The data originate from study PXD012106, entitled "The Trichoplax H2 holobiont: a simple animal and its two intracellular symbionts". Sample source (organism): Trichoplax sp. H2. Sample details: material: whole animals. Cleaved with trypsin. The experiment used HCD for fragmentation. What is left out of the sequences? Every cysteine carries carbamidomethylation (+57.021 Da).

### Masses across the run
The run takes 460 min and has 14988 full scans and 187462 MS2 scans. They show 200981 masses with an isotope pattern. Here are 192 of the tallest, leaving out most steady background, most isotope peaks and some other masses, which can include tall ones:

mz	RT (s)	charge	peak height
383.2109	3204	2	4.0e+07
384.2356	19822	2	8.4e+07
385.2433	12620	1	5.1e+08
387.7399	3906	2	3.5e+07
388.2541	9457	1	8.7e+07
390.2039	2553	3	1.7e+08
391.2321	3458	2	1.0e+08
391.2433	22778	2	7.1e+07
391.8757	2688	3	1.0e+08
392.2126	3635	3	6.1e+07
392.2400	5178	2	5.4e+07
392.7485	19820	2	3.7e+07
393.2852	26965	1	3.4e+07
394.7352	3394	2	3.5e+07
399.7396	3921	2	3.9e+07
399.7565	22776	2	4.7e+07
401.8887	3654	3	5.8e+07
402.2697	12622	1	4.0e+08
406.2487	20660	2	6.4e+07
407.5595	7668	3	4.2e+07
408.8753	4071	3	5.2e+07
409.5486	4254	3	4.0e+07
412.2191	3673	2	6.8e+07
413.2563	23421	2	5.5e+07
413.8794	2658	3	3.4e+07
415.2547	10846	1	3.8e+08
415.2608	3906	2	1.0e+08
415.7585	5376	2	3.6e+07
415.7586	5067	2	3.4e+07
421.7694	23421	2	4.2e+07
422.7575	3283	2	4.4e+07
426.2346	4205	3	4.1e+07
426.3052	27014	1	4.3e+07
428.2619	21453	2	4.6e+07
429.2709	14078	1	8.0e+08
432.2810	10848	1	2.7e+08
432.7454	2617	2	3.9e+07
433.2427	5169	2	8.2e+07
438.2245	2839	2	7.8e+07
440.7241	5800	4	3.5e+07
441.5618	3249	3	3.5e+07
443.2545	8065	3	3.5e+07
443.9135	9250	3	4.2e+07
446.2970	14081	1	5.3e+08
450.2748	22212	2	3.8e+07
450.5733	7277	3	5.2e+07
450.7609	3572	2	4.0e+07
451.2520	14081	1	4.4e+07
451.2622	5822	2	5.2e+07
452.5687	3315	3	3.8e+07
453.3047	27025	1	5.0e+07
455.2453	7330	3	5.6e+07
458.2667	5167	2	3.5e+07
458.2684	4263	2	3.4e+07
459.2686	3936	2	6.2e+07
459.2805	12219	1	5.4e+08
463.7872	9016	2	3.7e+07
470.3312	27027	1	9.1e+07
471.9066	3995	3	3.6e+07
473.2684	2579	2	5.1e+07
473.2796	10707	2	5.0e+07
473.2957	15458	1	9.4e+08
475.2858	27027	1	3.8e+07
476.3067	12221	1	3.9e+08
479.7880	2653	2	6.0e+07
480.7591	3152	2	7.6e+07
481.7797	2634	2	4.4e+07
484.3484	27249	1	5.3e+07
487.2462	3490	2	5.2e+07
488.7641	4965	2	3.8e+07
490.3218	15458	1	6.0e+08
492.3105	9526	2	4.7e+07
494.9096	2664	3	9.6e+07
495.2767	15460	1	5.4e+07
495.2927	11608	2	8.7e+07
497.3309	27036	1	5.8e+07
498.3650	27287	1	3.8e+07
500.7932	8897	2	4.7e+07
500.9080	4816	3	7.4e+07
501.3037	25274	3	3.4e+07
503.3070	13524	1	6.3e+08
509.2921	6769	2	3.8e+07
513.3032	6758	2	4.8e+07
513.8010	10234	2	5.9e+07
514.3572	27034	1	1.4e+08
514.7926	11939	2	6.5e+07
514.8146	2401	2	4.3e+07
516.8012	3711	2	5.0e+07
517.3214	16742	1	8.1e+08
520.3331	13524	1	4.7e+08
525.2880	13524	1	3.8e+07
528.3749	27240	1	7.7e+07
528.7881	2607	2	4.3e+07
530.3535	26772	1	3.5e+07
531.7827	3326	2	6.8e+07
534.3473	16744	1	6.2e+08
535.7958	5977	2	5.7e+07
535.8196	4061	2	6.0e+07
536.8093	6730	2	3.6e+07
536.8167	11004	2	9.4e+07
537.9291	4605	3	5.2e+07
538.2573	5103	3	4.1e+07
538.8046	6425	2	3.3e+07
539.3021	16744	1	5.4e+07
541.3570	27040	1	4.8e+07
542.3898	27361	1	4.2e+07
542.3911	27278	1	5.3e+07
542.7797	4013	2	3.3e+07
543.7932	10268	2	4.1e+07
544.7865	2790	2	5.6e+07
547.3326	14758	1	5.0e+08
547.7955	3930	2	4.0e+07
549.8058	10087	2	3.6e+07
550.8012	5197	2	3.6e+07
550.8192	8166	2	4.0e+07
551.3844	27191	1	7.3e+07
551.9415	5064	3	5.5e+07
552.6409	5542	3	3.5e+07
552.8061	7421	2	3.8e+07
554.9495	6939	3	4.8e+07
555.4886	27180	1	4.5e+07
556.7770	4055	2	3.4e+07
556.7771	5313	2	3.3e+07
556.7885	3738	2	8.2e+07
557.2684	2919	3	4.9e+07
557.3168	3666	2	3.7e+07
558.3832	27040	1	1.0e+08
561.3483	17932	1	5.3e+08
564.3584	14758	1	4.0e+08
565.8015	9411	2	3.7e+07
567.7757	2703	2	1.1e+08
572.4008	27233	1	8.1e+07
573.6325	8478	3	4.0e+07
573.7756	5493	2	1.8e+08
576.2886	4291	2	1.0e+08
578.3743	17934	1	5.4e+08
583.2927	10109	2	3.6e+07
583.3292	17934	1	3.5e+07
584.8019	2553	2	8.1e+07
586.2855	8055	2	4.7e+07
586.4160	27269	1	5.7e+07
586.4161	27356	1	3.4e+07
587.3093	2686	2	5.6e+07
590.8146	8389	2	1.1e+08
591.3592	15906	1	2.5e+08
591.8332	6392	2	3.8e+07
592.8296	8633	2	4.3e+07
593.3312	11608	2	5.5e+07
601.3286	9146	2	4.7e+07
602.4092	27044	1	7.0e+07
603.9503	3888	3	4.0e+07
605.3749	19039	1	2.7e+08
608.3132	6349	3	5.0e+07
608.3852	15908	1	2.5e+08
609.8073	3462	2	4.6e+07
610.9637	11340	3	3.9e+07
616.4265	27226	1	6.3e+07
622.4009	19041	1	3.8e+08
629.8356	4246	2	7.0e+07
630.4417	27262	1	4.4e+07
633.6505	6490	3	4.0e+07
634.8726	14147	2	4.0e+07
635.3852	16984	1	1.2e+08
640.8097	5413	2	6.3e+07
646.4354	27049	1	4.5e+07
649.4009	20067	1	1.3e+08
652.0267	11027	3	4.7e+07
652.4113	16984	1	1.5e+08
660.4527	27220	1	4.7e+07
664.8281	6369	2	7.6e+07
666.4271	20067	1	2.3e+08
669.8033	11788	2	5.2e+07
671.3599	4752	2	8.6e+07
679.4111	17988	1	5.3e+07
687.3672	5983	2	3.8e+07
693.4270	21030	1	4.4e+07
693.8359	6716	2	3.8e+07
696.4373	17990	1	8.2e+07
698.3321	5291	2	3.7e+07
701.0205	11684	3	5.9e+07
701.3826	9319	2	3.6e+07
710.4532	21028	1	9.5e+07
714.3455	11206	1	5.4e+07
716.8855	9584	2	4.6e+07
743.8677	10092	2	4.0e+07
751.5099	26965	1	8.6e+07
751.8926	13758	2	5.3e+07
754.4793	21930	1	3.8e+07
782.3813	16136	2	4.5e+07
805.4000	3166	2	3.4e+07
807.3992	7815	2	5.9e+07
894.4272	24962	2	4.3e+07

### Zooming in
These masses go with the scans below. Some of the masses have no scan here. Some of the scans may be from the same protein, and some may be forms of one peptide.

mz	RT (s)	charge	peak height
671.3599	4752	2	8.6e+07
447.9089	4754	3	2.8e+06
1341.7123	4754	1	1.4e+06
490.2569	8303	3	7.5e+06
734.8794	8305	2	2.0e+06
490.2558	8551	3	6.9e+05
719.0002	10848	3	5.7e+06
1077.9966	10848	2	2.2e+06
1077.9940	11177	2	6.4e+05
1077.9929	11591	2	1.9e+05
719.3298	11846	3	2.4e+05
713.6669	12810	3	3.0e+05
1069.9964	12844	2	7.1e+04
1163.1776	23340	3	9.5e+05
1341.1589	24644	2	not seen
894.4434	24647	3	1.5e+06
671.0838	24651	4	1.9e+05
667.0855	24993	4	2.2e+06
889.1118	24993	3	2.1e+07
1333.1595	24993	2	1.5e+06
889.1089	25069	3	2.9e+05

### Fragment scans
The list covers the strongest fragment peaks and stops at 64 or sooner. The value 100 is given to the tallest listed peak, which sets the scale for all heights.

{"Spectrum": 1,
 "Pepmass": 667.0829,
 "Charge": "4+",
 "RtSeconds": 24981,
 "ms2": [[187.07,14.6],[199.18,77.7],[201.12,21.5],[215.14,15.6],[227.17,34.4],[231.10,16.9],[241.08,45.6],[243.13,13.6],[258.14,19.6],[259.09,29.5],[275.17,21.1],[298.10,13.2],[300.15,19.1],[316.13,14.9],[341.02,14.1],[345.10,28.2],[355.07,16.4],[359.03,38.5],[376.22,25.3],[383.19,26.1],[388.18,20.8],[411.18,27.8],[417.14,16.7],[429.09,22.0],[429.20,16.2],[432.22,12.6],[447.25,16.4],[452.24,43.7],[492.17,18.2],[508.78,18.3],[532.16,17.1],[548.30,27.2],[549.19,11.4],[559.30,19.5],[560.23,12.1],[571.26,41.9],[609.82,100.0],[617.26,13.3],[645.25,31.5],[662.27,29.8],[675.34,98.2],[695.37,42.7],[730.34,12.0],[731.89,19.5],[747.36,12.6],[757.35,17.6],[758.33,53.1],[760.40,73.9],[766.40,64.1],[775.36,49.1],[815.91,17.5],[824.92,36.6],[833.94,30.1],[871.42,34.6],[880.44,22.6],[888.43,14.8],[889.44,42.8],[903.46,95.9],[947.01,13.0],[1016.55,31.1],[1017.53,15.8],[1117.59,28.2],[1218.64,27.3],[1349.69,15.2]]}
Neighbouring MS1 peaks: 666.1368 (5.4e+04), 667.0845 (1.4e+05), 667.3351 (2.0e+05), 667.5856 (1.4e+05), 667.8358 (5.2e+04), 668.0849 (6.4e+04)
Call: IIDDNFGIEEGLMTTIHAFTATQK - 99%
Protein: Glyceraldehyde-3-phosphate dehydrogenase (TRIADDRAFT_64020, B3RZS0, Trichoplax adhaerens)
Fragment annotation:
187.07	internal EG
199.18	a_2
215.14	internal TI
227.17	b_2
231.10	internal EE-CO
241.08	internal EE-H2O
243.13	internal IE
258.14	y_2-NH3
259.09	internal EE
275.17	y_2
300.15	internal GIE
345.10	internal DDN
376.22	y_3
432.22	internal NFGI
447.25	y_4
452.24	y_8 2+
492.17	internal DDNF
508.78	y_9 2+
548.30	y_5
559.30	y_10 2+
571.26	b_5
609.82	y_11 2+
675.34	y_12 2+
695.37	y_6
731.89	y_13 2+
747.36	a_7
757.35	b_7-H2O
758.33	b_7-NH3
760.40	y_14 2+
766.40	y_7
775.36	b_7
815.91	y_15-H2O 2+
824.92	y_15 2+
871.42	b_8-NH3
880.44	y_16-H2O 2+
889.44	y_16 2+
903.46	y_8
1016.55	y_9
1117.59	y_10
1218.64	y_11
1349.69	y_12

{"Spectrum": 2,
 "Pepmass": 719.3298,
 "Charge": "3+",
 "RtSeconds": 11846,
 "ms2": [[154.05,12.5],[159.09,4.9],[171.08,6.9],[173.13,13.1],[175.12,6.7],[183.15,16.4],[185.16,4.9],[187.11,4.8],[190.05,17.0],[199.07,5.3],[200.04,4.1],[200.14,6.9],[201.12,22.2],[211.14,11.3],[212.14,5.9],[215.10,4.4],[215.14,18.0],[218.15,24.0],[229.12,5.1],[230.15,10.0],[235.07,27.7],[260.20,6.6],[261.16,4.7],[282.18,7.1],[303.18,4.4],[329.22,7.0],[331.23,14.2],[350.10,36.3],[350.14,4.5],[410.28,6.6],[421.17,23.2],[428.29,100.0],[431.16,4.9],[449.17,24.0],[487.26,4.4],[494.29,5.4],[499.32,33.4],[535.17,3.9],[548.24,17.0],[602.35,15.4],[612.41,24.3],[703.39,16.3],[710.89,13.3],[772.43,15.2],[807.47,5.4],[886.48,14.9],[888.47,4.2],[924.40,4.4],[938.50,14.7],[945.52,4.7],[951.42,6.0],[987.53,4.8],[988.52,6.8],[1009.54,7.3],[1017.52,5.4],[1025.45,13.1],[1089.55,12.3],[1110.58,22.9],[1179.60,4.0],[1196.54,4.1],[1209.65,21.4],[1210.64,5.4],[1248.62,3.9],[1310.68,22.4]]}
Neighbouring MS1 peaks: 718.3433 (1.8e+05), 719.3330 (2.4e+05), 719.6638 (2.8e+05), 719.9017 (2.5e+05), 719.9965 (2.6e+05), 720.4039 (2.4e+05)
Call: SM(ox)DVVSNASCTTNCLAPLAK at M+1 - 45% or SM(ox)DVVSN(deam)ASCTTNCLAPLAK - 40% or none of these - 15%
Protein: Glyceraldehyde-3-phosphate dehydrogenase (TRIADDRAFT_64020, B3RZS0, Trichoplax adhaerens)
Fragment annotation (first sequence):
171.08	b_2-CH4SO
183.15	internal PL-CO
187.11	internal VS
200.14	y_2-H2O
201.12	y_2-NH3
211.14	internal PL
215.10	internal DV
218.15	y_2
235.07	b_2
282.18	internal LAP
331.23	y_3
350.10	b_3
410.28	y_4-H2O
421.17	a_4
428.29	y_4
431.16	b_4-H2O
449.17	b_4
499.32	y_5
548.24	b_5
612.41	y_6
772.43	y_7
886.48	y_8
987.53	y_9

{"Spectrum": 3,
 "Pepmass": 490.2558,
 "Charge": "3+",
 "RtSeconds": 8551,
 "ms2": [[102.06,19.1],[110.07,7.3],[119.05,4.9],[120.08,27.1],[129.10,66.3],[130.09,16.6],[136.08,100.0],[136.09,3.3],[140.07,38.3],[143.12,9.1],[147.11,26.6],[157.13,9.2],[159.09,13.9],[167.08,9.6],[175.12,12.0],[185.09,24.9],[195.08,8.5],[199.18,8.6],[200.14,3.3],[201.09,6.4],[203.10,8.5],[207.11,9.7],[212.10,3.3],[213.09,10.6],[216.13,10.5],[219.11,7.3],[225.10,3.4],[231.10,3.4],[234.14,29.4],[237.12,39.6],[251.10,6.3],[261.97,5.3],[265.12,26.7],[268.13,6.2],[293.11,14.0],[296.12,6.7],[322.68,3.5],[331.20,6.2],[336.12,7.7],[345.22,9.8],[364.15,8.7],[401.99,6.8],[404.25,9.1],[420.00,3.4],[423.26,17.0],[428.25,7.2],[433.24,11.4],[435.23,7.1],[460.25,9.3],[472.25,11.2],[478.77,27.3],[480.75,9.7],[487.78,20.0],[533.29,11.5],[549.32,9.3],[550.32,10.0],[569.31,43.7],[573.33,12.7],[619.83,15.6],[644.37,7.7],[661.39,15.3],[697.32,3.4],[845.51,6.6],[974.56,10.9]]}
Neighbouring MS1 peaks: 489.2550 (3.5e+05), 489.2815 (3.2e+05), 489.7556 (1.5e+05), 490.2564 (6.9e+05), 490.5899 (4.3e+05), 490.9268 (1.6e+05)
Call: ETTYEAIKEAVSK - 99%
Protein: Glyceraldehyde-3-phosphate dehydrogenase (TRIADDRAFT_64020, B3RZS0, Trichoplax adhaerens)
Fragment annotation:
102.06	a_1
129.10	y_1-H2O
130.09	y_1-NH3
136.08	imm Y
147.11	y_1
201.09	internal EA
203.10	a_2
213.09	b_2-H2O
216.13	y_2-H2O
231.10	b_2
234.14	y_2
237.12	internal TY-CO
265.12	internal TY
293.11	internal YE
322.68	y_6-NH3 2+
331.20	y_6 2+
364.15	internal YEA
404.25	y_4
423.26	y_8 2+
428.25	internal KEAV
478.77	y_9-H2O 2+
487.78	y_9 2+
533.29	y_5
569.31	y_10 2+
619.83	y_11 2+
661.39	y_6
845.51	y_8
974.56	y_9

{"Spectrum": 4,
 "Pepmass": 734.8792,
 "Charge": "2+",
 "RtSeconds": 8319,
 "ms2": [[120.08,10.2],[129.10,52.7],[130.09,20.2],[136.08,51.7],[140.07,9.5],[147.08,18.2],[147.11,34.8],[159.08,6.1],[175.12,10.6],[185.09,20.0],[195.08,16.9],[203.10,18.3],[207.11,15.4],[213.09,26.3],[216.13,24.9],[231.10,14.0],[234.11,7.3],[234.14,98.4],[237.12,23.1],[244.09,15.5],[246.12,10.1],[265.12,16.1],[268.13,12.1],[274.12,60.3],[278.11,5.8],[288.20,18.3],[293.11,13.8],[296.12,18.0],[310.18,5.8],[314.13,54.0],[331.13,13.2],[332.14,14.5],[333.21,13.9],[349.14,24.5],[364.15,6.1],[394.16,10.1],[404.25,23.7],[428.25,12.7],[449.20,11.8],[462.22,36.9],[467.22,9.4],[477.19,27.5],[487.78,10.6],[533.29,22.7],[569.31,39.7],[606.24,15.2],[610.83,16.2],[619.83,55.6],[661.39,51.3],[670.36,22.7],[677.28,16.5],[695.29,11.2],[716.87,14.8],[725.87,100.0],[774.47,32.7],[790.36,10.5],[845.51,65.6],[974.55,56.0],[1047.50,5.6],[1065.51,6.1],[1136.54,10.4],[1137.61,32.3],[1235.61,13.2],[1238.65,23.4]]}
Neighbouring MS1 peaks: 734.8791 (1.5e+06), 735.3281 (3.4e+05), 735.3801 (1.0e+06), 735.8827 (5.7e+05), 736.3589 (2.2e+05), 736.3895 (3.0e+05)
The same neutral mass as scan 3, at another charge, but 4 min earlier. The peaks in common include scan 3's y_4, y_5, y_6, y_8, y_9, y_9 2+, y_10 2+ and y_11 2+.
Call: ETTYEAIKEAVSK - 99%
Protein: Glyceraldehyde-3-phosphate dehydrogenase (TRIADDRAFT_64020, B3RZS0, Trichoplax adhaerens)
Fragment annotation:
129.10	y_1-H2O
130.09	y_1-NH3
136.08	imm Y
147.11	y_1
203.10	a_2
213.09	b_2-H2O
216.13	y_2-H2O
231.10	b_2
234.14	y_2
237.12	internal TY-CO
265.12	internal TY
293.11	internal YE
314.13	b_3-H2O
332.14	b_3
333.21	y_3
364.15	internal YEA
394.16	internal TYE
404.25	y_4
428.25	internal KEAV
477.19	b_4-H2O
487.78	y_9 2+
533.29	y_5
569.31	y_10 2+
606.24	b_5-H2O
610.83	y_11-H2O 2+
619.83	y_11 2+
661.39	y_6
670.36	y_12 2+
677.28	b_6-H2O
695.29	b_6
725.87	prec-H2O 2+
774.47	y_7
790.36	b_7-H2O
845.51	y_8
974.55	y_9
1047.50	b_9-H2O
1065.51	b_9
1136.54	b_10
1137.61	y_10
1235.61	b_11
1238.65	y_11

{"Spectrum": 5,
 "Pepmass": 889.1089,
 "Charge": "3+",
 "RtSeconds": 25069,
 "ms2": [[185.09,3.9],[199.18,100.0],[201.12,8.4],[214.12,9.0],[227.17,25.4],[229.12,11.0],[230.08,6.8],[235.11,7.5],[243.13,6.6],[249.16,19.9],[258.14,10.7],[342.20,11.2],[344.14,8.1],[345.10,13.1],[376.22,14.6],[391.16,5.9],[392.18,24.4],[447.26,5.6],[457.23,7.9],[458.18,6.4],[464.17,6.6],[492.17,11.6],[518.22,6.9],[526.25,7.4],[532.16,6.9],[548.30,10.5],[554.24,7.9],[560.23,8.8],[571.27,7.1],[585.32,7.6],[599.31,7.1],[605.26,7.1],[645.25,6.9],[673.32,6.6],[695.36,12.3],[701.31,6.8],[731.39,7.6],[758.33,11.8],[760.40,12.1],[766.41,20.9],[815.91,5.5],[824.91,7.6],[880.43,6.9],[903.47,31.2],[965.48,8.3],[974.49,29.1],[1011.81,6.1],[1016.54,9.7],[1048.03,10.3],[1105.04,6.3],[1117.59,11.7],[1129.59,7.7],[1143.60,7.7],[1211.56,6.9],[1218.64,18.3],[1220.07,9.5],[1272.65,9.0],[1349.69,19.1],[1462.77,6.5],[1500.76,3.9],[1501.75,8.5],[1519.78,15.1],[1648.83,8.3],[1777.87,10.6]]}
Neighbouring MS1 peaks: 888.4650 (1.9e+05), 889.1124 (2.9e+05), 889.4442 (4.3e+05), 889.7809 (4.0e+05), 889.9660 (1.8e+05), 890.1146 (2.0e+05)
The same neutral mass as scan 1, in a different charge state. Recurring here: scan 1's y_7, y_8, y_9, y_10, y_11, y_12, y_14 2+ and y_15 2+.
Call: IIDDNFGIEEGLMTTIHAFTATQK - 99%
Protein: Glyceraldehyde-3-phosphate dehydrogenase (TRIADDRAFT_64020, B3RZS0, Trichoplax adhaerens)
Fragment annotation:
199.18	a_2
201.12	internal ID-CO
227.17	b_2
229.12	internal ID
230.08	internal DN
243.13	internal IE
258.14	y_2-NH3
342.20	b_3
344.14	internal IDD
345.10	internal DDN
376.22	y_3
447.26	y_4
457.23	b_4
458.18	internal IDDN
492.17	internal DDNF
548.30	y_5
554.24	b_5-NH3
571.27	b_5
695.36	y_6
701.31	b_6-NH3
758.33	b_7-NH3
760.40	y_14 2+
766.41	y_7
815.91	y_15-H2O 2+
824.91	y_15 2+
880.43	y_16-H2O 2+
903.47	y_8
965.48	y_18-H2O 2+
974.49	y_18 2+
1016.54	y_9
1048.03	y_19 2+
1105.04	y_20 2+
1117.59	y_10
1211.56	y_22-NH3 2+
1218.64	y_11
1220.07	y_22 2+
1349.69	y_12
1462.77	y_13
1501.75	y_14-H2O
1519.78	y_14
1648.83	y_15
1777.87	y_16

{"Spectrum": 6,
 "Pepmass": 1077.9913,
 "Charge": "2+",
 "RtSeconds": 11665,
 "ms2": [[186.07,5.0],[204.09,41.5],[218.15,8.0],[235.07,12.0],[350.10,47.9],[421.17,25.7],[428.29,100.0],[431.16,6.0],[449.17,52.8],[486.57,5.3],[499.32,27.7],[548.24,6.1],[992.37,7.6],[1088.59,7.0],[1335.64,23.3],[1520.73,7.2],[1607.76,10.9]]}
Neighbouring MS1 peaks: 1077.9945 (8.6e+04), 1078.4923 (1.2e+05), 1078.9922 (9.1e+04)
Call: SM(ox)DVVSNASCTTNCLAPLAK - 99%
Protein: Glyceraldehyde-3-phosphate dehydrogenase (TRIADDRAFT_64020, B3RZS0, Trichoplax adhaerens)
Fragment annotation:
218.15	y_2
235.07	b_2
350.10	b_3
421.17	a_4
428.29	y_4
431.16	b_4-H2O
449.17	b_4
499.32	y_5
548.24	b_5
1088.59	y_10
1335.64	y_12
1520.73	y_14
1607.76	y_15

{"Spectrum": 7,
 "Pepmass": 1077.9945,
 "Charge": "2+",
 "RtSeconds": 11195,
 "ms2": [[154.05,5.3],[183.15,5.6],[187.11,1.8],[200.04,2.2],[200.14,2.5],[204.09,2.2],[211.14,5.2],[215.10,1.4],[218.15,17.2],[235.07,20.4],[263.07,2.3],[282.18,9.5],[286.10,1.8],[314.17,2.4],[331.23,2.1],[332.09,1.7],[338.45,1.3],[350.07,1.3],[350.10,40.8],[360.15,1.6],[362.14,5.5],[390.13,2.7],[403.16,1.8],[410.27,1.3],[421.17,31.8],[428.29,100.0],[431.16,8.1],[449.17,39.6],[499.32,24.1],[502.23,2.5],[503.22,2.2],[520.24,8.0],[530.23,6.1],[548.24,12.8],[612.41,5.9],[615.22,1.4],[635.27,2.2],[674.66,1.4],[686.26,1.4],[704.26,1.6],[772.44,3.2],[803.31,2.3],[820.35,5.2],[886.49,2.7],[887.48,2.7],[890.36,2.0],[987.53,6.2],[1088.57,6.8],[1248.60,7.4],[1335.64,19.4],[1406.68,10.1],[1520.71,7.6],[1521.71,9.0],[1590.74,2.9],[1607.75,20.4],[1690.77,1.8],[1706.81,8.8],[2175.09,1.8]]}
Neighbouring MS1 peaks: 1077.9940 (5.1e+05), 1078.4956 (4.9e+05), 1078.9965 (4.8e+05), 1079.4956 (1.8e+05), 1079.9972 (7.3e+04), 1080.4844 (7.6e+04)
Same precursor as scan 6, but 8 min earlier. Recurring here: scan 6's b_5, y_2, y_4, y_5, y_10, y_12, y_14 and y_15.
Call: SM(ox)DVVSNASCTTNCLAPLAK - 99%
Protein: Glyceraldehyde-3-phosphate dehydrogenase (TRIADDRAFT_64020, B3RZS0, Trichoplax adhaerens)
Fragment annotation:
183.15	internal PL-CO
187.11	internal VS
200.14	y_2-H2O
211.14	internal PL
215.10	internal DV
218.15	y_2
235.07	b_2
263.07	internal M(ox)D
282.18	internal LAP
286.10	b_3-CH4SO
314.17	internal DVV
331.23	y_3
332.09	b_3-H2O
350.10	b_3
360.15	internal SNAS
362.14	internal M(ox)DV
410.27	y_4-H2O
421.17	a_4
428.29	y_4
431.16	b_4-H2O
449.17	b_4
499.32	y_5
520.24	a_5
530.23	b_5-H2O
548.24	b_5
612.41	y_6
635.27	b_6
772.44	y_7
803.31	b_8-NH3
820.35	b_8
886.49	y_8
890.36	b_9-NH3
987.53	y_9
1088.57	y_10
1248.60	y_11
1335.64	y_12
1406.68	y_13
1520.71	y_14
1521.71	y_14 iso1
1607.75	y_15
1706.81	y_16

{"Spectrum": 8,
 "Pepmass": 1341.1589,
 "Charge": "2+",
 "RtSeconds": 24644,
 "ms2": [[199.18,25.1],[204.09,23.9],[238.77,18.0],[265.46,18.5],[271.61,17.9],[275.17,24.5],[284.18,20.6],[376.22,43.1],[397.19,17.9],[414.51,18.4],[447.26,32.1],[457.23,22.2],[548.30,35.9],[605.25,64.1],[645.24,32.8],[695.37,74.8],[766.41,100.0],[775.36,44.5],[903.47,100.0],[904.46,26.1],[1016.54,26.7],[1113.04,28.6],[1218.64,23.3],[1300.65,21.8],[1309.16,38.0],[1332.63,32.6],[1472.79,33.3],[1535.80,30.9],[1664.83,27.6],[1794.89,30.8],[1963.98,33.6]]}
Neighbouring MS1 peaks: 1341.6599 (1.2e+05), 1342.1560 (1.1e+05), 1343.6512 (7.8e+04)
Relative to scan 5, this peptide measures about 16.00 Da heavier. Recurring here: scan 5's b_4, y_3, y_4, y_5, y_6, y_7, y_8 and y_11. Moved by the same mass, divided by the ion's charge: scan 5's y_14 to 1535.80, y_15 to 1664.83, y_20 2+ to 1113.04.
Call: IIDDNFGIEEGLM(ox)TTIHAFTATQK - 99%
Protein: Glyceraldehyde-3-phosphate dehydrogenase (TRIADDRAFT_64020, B3RZS0, Trichoplax adhaerens)
Fragment annotation:
199.18	a_2
275.17	y_2
376.22	y_3
447.26	y_4
457.23	b_4
548.30	y_5
695.37	y_6
766.41	y_7
775.36	b_7
903.47	y_8
1113.04	y_20 2+
1218.64	y_11
1309.16	prec-CH4SO 2+
1332.63	prec-NH3 2+
1535.80	y_14
1664.83	y_15
1963.98	y_18

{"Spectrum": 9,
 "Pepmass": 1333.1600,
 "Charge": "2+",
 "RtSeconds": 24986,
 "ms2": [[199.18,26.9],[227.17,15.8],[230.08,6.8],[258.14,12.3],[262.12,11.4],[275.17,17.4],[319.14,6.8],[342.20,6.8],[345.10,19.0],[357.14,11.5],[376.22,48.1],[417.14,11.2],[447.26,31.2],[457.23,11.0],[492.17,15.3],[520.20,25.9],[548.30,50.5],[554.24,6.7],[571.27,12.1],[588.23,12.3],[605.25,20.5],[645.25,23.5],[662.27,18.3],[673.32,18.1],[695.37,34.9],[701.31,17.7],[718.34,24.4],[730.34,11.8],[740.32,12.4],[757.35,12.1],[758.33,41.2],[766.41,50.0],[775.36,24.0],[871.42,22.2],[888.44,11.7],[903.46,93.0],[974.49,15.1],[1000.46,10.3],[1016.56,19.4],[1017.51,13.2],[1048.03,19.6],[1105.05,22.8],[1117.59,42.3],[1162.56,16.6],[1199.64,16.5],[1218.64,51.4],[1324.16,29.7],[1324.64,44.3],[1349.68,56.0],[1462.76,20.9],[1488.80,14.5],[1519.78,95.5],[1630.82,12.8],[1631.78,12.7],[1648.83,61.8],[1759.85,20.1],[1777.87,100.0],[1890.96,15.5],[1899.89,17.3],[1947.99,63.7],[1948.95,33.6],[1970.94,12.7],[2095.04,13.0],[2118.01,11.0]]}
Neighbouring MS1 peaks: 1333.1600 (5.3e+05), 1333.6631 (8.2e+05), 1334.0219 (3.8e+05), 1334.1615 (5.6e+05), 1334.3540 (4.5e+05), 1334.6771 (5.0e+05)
The same neutral mass as scan 5, at another charge. Recurring here: scan 5's y_12, y_13, y_14, y_15, y_16, y_18 2+, y_19 2+ and y_20 2+.
Call: IIDDNFGIEEGLMTTIHAFTATQK - 99%
Protein: Glyceraldehyde-3-phosphate dehydrogenase (TRIADDRAFT_64020, B3RZS0, Trichoplax adhaerens)
Fragment annotation:
199.18	a_2
227.17	b_2
230.08	internal DN
258.14	y_2-NH3
262.12	internal NF
275.17	y_2
319.14	internal NFG
342.20	b_3
345.10	internal DDN
376.22	y_3
447.26	y_4
457.23	b_4
492.17	internal DDNF
548.30	y_5
554.24	b_5-NH3
571.27	b_5
695.37	y_6
701.31	b_6-NH3
718.34	b_6
757.35	b_7-H2O
758.33	b_7-NH3
766.41	y_7
775.36	b_7
871.42	b_8-NH3
888.44	b_8
903.46	y_8
974.49	y_18 2+
1000.46	b_9-NH3
1048.03	y_19 2+
1105.05	y_20 2+
1117.59	y_10
1162.56	y_21 2+
1218.64	y_11
1324.16	prec-H2O 2+
1324.64	prec-NH3 2+
1349.68	y_12
1462.76	y_13
1519.78	y_14
1630.82	y_15-H2O
1648.83	y_15
1759.85	y_16-H2O
1777.87	y_16
1890.96	y_17
1899.89	b_17
1947.99	y_18
1970.94	b_18
2095.04	y_19
2118.01	b_19

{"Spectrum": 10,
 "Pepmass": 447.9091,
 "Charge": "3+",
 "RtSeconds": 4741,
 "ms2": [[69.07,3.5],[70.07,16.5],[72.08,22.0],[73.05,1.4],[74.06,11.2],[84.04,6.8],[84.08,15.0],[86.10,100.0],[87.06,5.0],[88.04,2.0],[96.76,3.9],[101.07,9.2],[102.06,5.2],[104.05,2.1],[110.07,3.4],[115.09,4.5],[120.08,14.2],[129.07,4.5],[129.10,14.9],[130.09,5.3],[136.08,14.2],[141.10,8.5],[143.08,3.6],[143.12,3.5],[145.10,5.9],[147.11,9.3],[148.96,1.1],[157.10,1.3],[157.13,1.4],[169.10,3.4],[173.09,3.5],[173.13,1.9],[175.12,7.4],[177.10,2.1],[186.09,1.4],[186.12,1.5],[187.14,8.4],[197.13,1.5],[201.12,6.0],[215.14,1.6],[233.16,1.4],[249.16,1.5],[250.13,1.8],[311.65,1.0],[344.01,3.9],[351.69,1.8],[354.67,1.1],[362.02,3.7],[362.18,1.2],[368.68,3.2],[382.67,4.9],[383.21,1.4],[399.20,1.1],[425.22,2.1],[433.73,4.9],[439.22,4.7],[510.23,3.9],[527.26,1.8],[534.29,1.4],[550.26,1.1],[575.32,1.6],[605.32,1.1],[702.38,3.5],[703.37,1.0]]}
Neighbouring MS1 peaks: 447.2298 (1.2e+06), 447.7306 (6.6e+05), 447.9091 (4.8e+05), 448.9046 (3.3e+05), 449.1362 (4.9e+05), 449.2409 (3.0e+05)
Call: GAGQNVIPASTGAAK - 99%
Protein: Glyceraldehyde-3-phosphate dehydrogenase (TRIADDRAFT_64020, B3RZS0, Trichoplax adhaerens)
Fragment annotation:
70.07	imm P
72.08	imm V
74.06	y_1 2+
84.04	imm Q-NH3
84.08	imm K-NH3
86.10	imm L/I
87.06	imm N
101.07	a_2
115.09	internal AA-CO
129.07	b_2
129.10	y_1-H2O
130.09	y_1-NH3
141.10	internal PA-CO
143.08	internal AA
145.10	y_3 2+
147.11	y_1
169.10	internal PA
186.09	b_3
201.12	y_2-NH3
351.69	y_8 2+
399.20	internal GQNV
510.23	b_6-NH3
527.26	b_6
534.29	y_6
605.32	y_7
702.38	y_8

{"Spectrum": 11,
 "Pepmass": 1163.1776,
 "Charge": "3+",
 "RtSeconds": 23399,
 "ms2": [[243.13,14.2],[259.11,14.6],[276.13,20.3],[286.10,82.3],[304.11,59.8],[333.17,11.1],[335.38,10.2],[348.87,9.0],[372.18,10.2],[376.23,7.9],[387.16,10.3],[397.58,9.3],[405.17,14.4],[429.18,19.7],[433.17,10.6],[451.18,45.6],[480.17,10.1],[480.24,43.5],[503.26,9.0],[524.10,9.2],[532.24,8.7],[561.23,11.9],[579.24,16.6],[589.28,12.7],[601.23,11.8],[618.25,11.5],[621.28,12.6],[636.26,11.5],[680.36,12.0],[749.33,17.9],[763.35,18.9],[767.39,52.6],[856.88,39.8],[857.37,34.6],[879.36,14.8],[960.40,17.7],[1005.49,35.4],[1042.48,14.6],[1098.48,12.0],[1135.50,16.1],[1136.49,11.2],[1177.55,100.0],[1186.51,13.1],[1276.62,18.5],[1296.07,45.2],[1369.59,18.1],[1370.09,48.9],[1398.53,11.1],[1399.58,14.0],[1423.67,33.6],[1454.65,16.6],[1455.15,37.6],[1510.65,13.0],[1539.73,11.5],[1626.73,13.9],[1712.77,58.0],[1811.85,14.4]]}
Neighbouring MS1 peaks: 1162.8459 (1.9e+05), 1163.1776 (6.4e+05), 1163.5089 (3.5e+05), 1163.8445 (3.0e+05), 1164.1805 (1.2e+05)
Call: SSEFQGIM(ox)GYTEDDVVSSDFVGDTHSSIFDAK at M+1 - 99%
Protein: Glyceraldehyde-3-phosphate dehydrogenase (TRIADDRAFT_64020, B3RZS0, Trichoplax adhaerens)
Fragment annotation:
276.13	internal FQ
286.10	b_3-H2O
304.11	b_3
333.17	y_3
387.16	internal EFQ-H2O
405.17	internal EFQ
433.17	b_4-H2O
451.18	b_4
480.24	y_4
503.26	y_9 2+
561.23	b_5-H2O
579.24	b_5
589.28	y_11 2+
618.25	b_6-H2O
636.26	b_6
680.36	y_6
749.33	b_7
767.39	y_7
856.88	y_16 2+
879.36	b_8-NH3
1005.49	y_9
1135.50	y_21 2+
1177.55	y_11
1276.62	y_12
1296.07	y_24 2+
1369.59	y_25 2+
1370.09	y_25 2+ iso1
1423.67	y_13
1454.65	y_27 2+
1455.15	y_27 2+ iso1
1712.77	y_16
1811.85	y_17

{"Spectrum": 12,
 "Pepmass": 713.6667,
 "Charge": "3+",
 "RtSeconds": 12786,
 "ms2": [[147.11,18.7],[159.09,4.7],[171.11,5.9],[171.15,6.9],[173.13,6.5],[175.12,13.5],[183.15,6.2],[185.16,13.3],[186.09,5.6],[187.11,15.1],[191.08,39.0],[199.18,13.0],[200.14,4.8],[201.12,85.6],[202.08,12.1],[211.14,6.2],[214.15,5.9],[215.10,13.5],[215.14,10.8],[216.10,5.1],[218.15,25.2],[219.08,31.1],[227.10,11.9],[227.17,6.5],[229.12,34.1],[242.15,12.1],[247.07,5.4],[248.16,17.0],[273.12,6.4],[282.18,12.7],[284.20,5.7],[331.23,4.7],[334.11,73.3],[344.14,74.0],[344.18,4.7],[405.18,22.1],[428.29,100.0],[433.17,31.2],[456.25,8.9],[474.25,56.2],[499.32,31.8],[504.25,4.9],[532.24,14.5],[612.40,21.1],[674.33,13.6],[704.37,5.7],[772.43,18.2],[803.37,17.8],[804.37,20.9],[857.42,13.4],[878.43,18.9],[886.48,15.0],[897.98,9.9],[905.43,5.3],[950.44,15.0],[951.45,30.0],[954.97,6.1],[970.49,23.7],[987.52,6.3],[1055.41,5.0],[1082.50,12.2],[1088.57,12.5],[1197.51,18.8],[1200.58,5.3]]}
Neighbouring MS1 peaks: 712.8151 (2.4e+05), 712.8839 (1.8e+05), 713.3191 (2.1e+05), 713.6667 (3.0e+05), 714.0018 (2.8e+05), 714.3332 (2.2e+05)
Against scan 6, the neutral mass is about 15.99 Da lighter. Recurring here: scan 6's y_2, y_4, y_5 and y_10. Moved by the same mass: scan 6's b_2 to 219.08, b_3 to 334.11, b_4 to 433.17, b_5 to 532.24.
Call: SMDVVSNASCTTNCLAPLAK - 99%
Protein: Glyceraldehyde-3-phosphate dehydrogenase (TRIADDRAFT_64020, B3RZS0, Trichoplax adhaerens)
Fragment annotation:
147.11	y_1
183.15	internal PL-CO
186.09	internal NA
187.11	internal VS
191.08	a_2
200.14	y_2-H2O
201.12	y_2-NH3
202.08	internal SN
211.14	internal PL
215.10	internal DV
216.10	internal TN
218.15	y_2
219.08	b_2
247.07	internal MD
273.12	internal SNA
282.18	internal LAP
331.23	y_3
334.11	b_3
405.18	a_4
428.29	y_4
433.17	b_4
499.32	y_5
504.25	a_5
532.24	b_5
612.40	y_6
772.43	y_7
804.37	y_15 2+
886.48	y_8
970.49	y_9-NH3
987.52	y_9
1088.57	y_10
Probable co-eluting peptide: DLDMFEAEPETK [z=2] - b_2 229.12, y_2 248.16, b_3 344.14, y_4 474.25, y_6 674.33, y_7 803.37, y_8 950.44

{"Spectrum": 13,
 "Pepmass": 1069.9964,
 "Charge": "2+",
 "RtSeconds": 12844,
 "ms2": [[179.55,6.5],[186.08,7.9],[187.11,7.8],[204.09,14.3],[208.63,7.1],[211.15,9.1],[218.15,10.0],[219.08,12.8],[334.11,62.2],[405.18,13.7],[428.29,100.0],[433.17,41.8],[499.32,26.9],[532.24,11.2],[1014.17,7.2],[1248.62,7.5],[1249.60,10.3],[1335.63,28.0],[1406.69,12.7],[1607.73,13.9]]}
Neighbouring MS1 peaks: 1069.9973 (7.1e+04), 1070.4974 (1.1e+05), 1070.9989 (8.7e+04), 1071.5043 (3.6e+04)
Same neutral mass as scan 12, in a different charge state. Recurring here: scan 12's b_2, b_3, b_4, b_5, y_2, y_4 and y_5.
Call: SMDVVSNASCTTNCLAPLAK - 99%
Protein: Glyceraldehyde-3-phosphate dehydrogenase (TRIADDRAFT_64020, B3RZS0, Trichoplax adhaerens)
Fragment annotation:
187.11	internal VS
211.15	internal PL
218.15	y_2
219.08	b_2
334.11	b_3
405.18	a_4
428.29	y_4
433.17	b_4
499.32	y_5
532.24	b_5
1248.62	y_11
1335.63	y_12
1406.69	y_13

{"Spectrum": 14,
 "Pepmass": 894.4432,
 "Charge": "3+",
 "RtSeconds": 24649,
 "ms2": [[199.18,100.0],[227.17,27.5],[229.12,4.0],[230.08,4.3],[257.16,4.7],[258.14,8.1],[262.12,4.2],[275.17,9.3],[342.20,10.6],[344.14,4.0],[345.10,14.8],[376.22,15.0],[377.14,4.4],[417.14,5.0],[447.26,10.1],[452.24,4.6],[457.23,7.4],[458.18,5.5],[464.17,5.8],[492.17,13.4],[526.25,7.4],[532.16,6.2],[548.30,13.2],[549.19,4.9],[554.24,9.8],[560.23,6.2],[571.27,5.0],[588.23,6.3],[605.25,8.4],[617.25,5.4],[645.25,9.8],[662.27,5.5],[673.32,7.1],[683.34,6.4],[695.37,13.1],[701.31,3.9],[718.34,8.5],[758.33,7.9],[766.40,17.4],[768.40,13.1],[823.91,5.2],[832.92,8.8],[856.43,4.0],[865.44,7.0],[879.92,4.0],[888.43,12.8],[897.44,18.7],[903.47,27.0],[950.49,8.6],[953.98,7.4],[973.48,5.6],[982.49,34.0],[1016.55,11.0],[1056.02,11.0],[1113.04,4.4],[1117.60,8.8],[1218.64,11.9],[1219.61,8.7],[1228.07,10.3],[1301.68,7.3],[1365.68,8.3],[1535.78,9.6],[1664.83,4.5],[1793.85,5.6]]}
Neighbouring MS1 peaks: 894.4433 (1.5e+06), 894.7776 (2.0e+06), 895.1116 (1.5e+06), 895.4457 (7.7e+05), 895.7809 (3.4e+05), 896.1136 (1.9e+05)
The same neutral mass as scan 8, at another charge and at about the same time. Shared peaks include scan 8's y_5, y_6, y_7, y_8, y_11, y_14, y_15 and y_20 2+.
Call: IIDDNFGIEEGLM(ox)TTIHAFTATQK - 99%
Protein: Glyceraldehyde-3-phosphate dehydrogenase (TRIADDRAFT_64020, B3RZS0, Trichoplax adhaerens)
Fragment annotation:
199.18	a_2
227.17	b_2
229.12	internal ID
230.08	internal DN
257.16	y_2-H2O
258.14	y_2-NH3
262.12	internal NF
275.17	y_2
342.20	b_3
344.14	internal IDD
345.10	internal DDN
376.22	y_3
377.14	internal DNF
447.26	y_4
452.24	y_8 2+
457.23	b_4
492.17	internal DDNF
548.30	y_5
554.24	b_5-NH3
571.27	b_5
683.34	y_12 2+
695.37	y_6
701.31	b_6-NH3
718.34	b_6
758.33	b_7-NH3
766.40	y_7
768.40	y_14 2+
823.91	y_15-H2O 2+
832.92	y_15 2+
865.44	y_16-CH4SO 2+
888.43	b_8
897.44	y_16 2+
903.47	y_8
950.49	y_18-CH4SO 2+
953.98	y_17 2+
973.48	y_18-H2O 2+
982.49	y_18 2+
1016.55	y_9
1056.02	y_19 2+
1113.04	y_20 2+
1117.60	y_10
1218.64	y_11
1228.07	y_22 2+
1301.68	y_12-CH4SO
1365.68	y_12
1535.78	y_14
1664.83	y_15
1793.85	y_16

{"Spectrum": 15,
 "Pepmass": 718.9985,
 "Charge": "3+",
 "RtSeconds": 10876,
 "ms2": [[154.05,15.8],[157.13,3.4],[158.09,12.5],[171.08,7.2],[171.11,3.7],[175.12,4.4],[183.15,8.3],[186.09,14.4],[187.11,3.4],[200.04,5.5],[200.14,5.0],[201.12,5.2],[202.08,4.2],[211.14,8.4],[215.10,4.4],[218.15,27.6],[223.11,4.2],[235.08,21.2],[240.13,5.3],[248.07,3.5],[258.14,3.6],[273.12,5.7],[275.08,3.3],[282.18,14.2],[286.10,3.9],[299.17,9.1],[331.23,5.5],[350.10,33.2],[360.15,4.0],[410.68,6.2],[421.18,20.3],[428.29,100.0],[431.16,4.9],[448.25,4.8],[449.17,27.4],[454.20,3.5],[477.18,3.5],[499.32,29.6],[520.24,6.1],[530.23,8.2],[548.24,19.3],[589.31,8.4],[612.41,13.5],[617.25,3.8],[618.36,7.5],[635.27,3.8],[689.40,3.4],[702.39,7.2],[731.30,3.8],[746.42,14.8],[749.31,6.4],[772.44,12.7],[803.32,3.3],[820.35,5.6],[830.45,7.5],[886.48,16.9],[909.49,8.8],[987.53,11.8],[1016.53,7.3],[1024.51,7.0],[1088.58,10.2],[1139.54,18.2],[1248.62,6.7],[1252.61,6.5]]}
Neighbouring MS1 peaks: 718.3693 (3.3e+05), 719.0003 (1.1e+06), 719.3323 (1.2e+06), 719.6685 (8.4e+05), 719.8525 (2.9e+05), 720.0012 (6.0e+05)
Same neutral mass as scan 7, at another charge, but 5 min earlier. Recurring here: scan 7's y_4, y_5, y_6, y_7, y_8, y_9, y_10 and y_11.
Call: SM(ox)DVVSNASCTTNCLAPLAK - 99%
Protein: Glyceraldehyde-3-phosphate dehydrogenase (TRIADDRAFT_64020, B3RZS0, Trichoplax adhaerens)
Fragment annotation:
158.09	internal NA-CO
171.08	b_2-CH4SO
183.15	internal PL-CO
186.09	internal NA
187.11	internal VS
200.14	y_2-H2O
201.12	y_2-NH3
202.08	internal SN
211.14	internal PL
215.10	internal DV
218.15	y_2
235.08	b_2
248.07	internal SC
273.12	internal SNA
275.08	internal NC
282.18	internal LAP
286.10	b_3-CH4SO
331.23	y_3
350.10	b_3
360.15	internal SNAS
421.18	a_4
428.29	y_4
431.16	b_4-H2O
449.17	b_4
477.18	internal CTTN
499.32	y_5
520.24	a_5
530.23	b_5-H2O
548.24	b_5
612.41	y_6
617.25	b_6-H2O
635.27	b_6
731.30	b_7-H2O
749.31	b_7
772.44	y_7
803.32	b_8-NH3
820.35	b_8
886.48	y_8
987.53	y_9
1088.58	y_10
1248.62	y_11

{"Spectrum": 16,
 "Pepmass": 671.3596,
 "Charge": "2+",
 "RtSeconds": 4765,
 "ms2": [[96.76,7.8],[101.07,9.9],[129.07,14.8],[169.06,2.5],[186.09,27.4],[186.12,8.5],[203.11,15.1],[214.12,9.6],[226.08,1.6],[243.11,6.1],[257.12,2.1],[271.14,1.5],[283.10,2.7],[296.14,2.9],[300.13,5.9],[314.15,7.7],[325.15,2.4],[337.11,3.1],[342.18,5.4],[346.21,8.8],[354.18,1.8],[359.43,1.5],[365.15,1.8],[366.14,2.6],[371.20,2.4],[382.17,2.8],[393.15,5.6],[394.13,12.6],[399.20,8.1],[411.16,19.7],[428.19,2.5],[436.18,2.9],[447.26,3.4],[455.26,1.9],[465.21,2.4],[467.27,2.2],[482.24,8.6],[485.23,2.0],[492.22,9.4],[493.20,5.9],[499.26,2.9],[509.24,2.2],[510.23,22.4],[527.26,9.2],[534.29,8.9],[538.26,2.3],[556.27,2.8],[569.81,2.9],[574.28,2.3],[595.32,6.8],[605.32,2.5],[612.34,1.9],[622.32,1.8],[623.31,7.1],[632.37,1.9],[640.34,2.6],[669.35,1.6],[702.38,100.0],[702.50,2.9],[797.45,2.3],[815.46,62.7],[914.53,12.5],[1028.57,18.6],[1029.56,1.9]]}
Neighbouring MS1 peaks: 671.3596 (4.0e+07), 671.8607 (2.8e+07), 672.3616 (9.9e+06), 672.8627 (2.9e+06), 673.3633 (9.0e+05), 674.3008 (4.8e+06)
Same neutral mass as scan 10, at another charge and at about the same time. The peaks in common include that scan's b_2, b_3, b_6, y_6 and y_8.
Call: GAGQNVIPASTGAAK - 99%
Protein: Glyceraldehyde-3-phosphate dehydrogenase (TRIADDRAFT_64020, B3RZS0, Trichoplax adhaerens)
Fragment annotation:
101.07	a_2
129.07	b_2
186.09	b_3
186.12	internal NV-CO
214.12	internal NV
243.11	internal QN
257.12	internal AGQ
296.14	b_4-H2O
300.13	internal GQN
314.15	b_4
342.18	internal QNV
346.21	y_4
399.20	internal GQNV
411.16	b_5-NH3
428.19	b_5
447.26	y_5
455.26	internal QNVI
485.23	internal PASTGA
499.26	a_6
509.24	b_6-H2O
510.23	b_6-NH3
527.26	b_6
534.29	y_6
569.81	y_12-H2O 2+
612.34	a_7
623.31	b_7-NH3
640.34	b_7
702.38	y_8
797.45	y_9-H2O
815.46	y_9
914.53	y_10
1028.57	y_11

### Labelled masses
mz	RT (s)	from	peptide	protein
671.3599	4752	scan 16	GAGQNVIPASTGAAK	Glyceraldehyde-3-phosphate dehydrogenase (B3RZS0)
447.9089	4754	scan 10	GAGQNVIPASTGAAK	Glyceraldehyde-3-phosphate dehydrogenase (B3RZS0)
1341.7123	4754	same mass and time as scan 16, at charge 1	GAGQNVIPASTGAAK	Glyceraldehyde-3-phosphate dehydrogenase (B3RZS0)
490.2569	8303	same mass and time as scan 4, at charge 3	ETTYEAIKEAVSK	Glyceraldehyde-3-phosphate dehydrogenase (B3RZS0)
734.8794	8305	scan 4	ETTYEAIKEAVSK	Glyceraldehyde-3-phosphate dehydrogenase (B3RZS0)
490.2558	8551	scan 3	ETTYEAIKEAVSK	Glyceraldehyde-3-phosphate dehydrogenase (B3RZS0)
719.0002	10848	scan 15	SM(ox)DVVSNASCTTNCLAPLAK	Glyceraldehyde-3-phosphate dehydrogenase (B3RZS0)
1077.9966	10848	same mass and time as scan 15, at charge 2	SM(ox)DVVSNASCTTNCLAPLAK	Glyceraldehyde-3-phosphate dehydrogenase (B3RZS0)
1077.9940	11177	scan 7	SM(ox)DVVSNASCTTNCLAPLAK	Glyceraldehyde-3-phosphate dehydrogenase (B3RZS0)
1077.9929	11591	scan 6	SM(ox)DVVSNASCTTNCLAPLAK	Glyceraldehyde-3-phosphate dehydrogenase (B3RZS0)
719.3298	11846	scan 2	SM(ox)DVVSNASCTTNCLAPLAK at M+1 (modification uncertain)	Glyceraldehyde-3-phosphate dehydrogenase (B3RZS0)
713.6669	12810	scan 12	SMDVVSNASCTTNCLAPLAK	Glyceraldehyde-3-phosphate dehydrogenase (B3RZS0)
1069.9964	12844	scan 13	SMDVVSNASCTTNCLAPLAK	Glyceraldehyde-3-phosphate dehydrogenase (B3RZS0)
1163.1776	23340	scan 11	SSEFQGIM(ox)GYTEDDVVSSDFVGDTHSSIFDAK at M+1	Glyceraldehyde-3-phosphate dehydrogenase (B3RZS0)
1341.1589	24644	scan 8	IIDDNFGIEEGLM(ox)TTIHAFTATQK	Glyceraldehyde-3-phosphate dehydrogenase (B3RZS0)
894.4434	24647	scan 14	IIDDNFGIEEGLM(ox)TTIHAFTATQK	Glyceraldehyde-3-phosphate dehydrogenase (B3RZS0)
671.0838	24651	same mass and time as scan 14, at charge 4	IIDDNFGIEEGLM(ox)TTIHAFTATQK	Glyceraldehyde-3-phosphate dehydrogenase (B3RZS0)
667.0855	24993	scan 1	IIDDNFGIEEGLMTTIHAFTATQK	Glyceraldehyde-3-phosphate dehydrogenase (B3RZS0)
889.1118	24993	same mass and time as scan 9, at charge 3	IIDDNFGIEEGLMTTIHAFTATQK	Glyceraldehyde-3-phosphate dehydrogenase (B3RZS0)
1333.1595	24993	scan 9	IIDDNFGIEEGLMTTIHAFTATQK	Glyceraldehyde-3-phosphate dehydrogenase (B3RZS0)
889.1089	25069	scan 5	IIDDNFGIEEGLMTTIHAFTATQK	Glyceraldehyde-3-phosphate dehydrogenase (B3RZS0)

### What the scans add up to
- Scans 1, 2, 3, 4, 5, 6, 7, 8, 9, 10, 11, 12, 13, 14, 15 and 16: 5 peptides of Glyceraldehyde-3-phosphate dehydrogenase (TRIADDRAFT_64020, B3RZS0, Trichoplax adhaerens). These scans cover residues 142-185, 200-214, 251-263 and 267-298 of its 334 residues.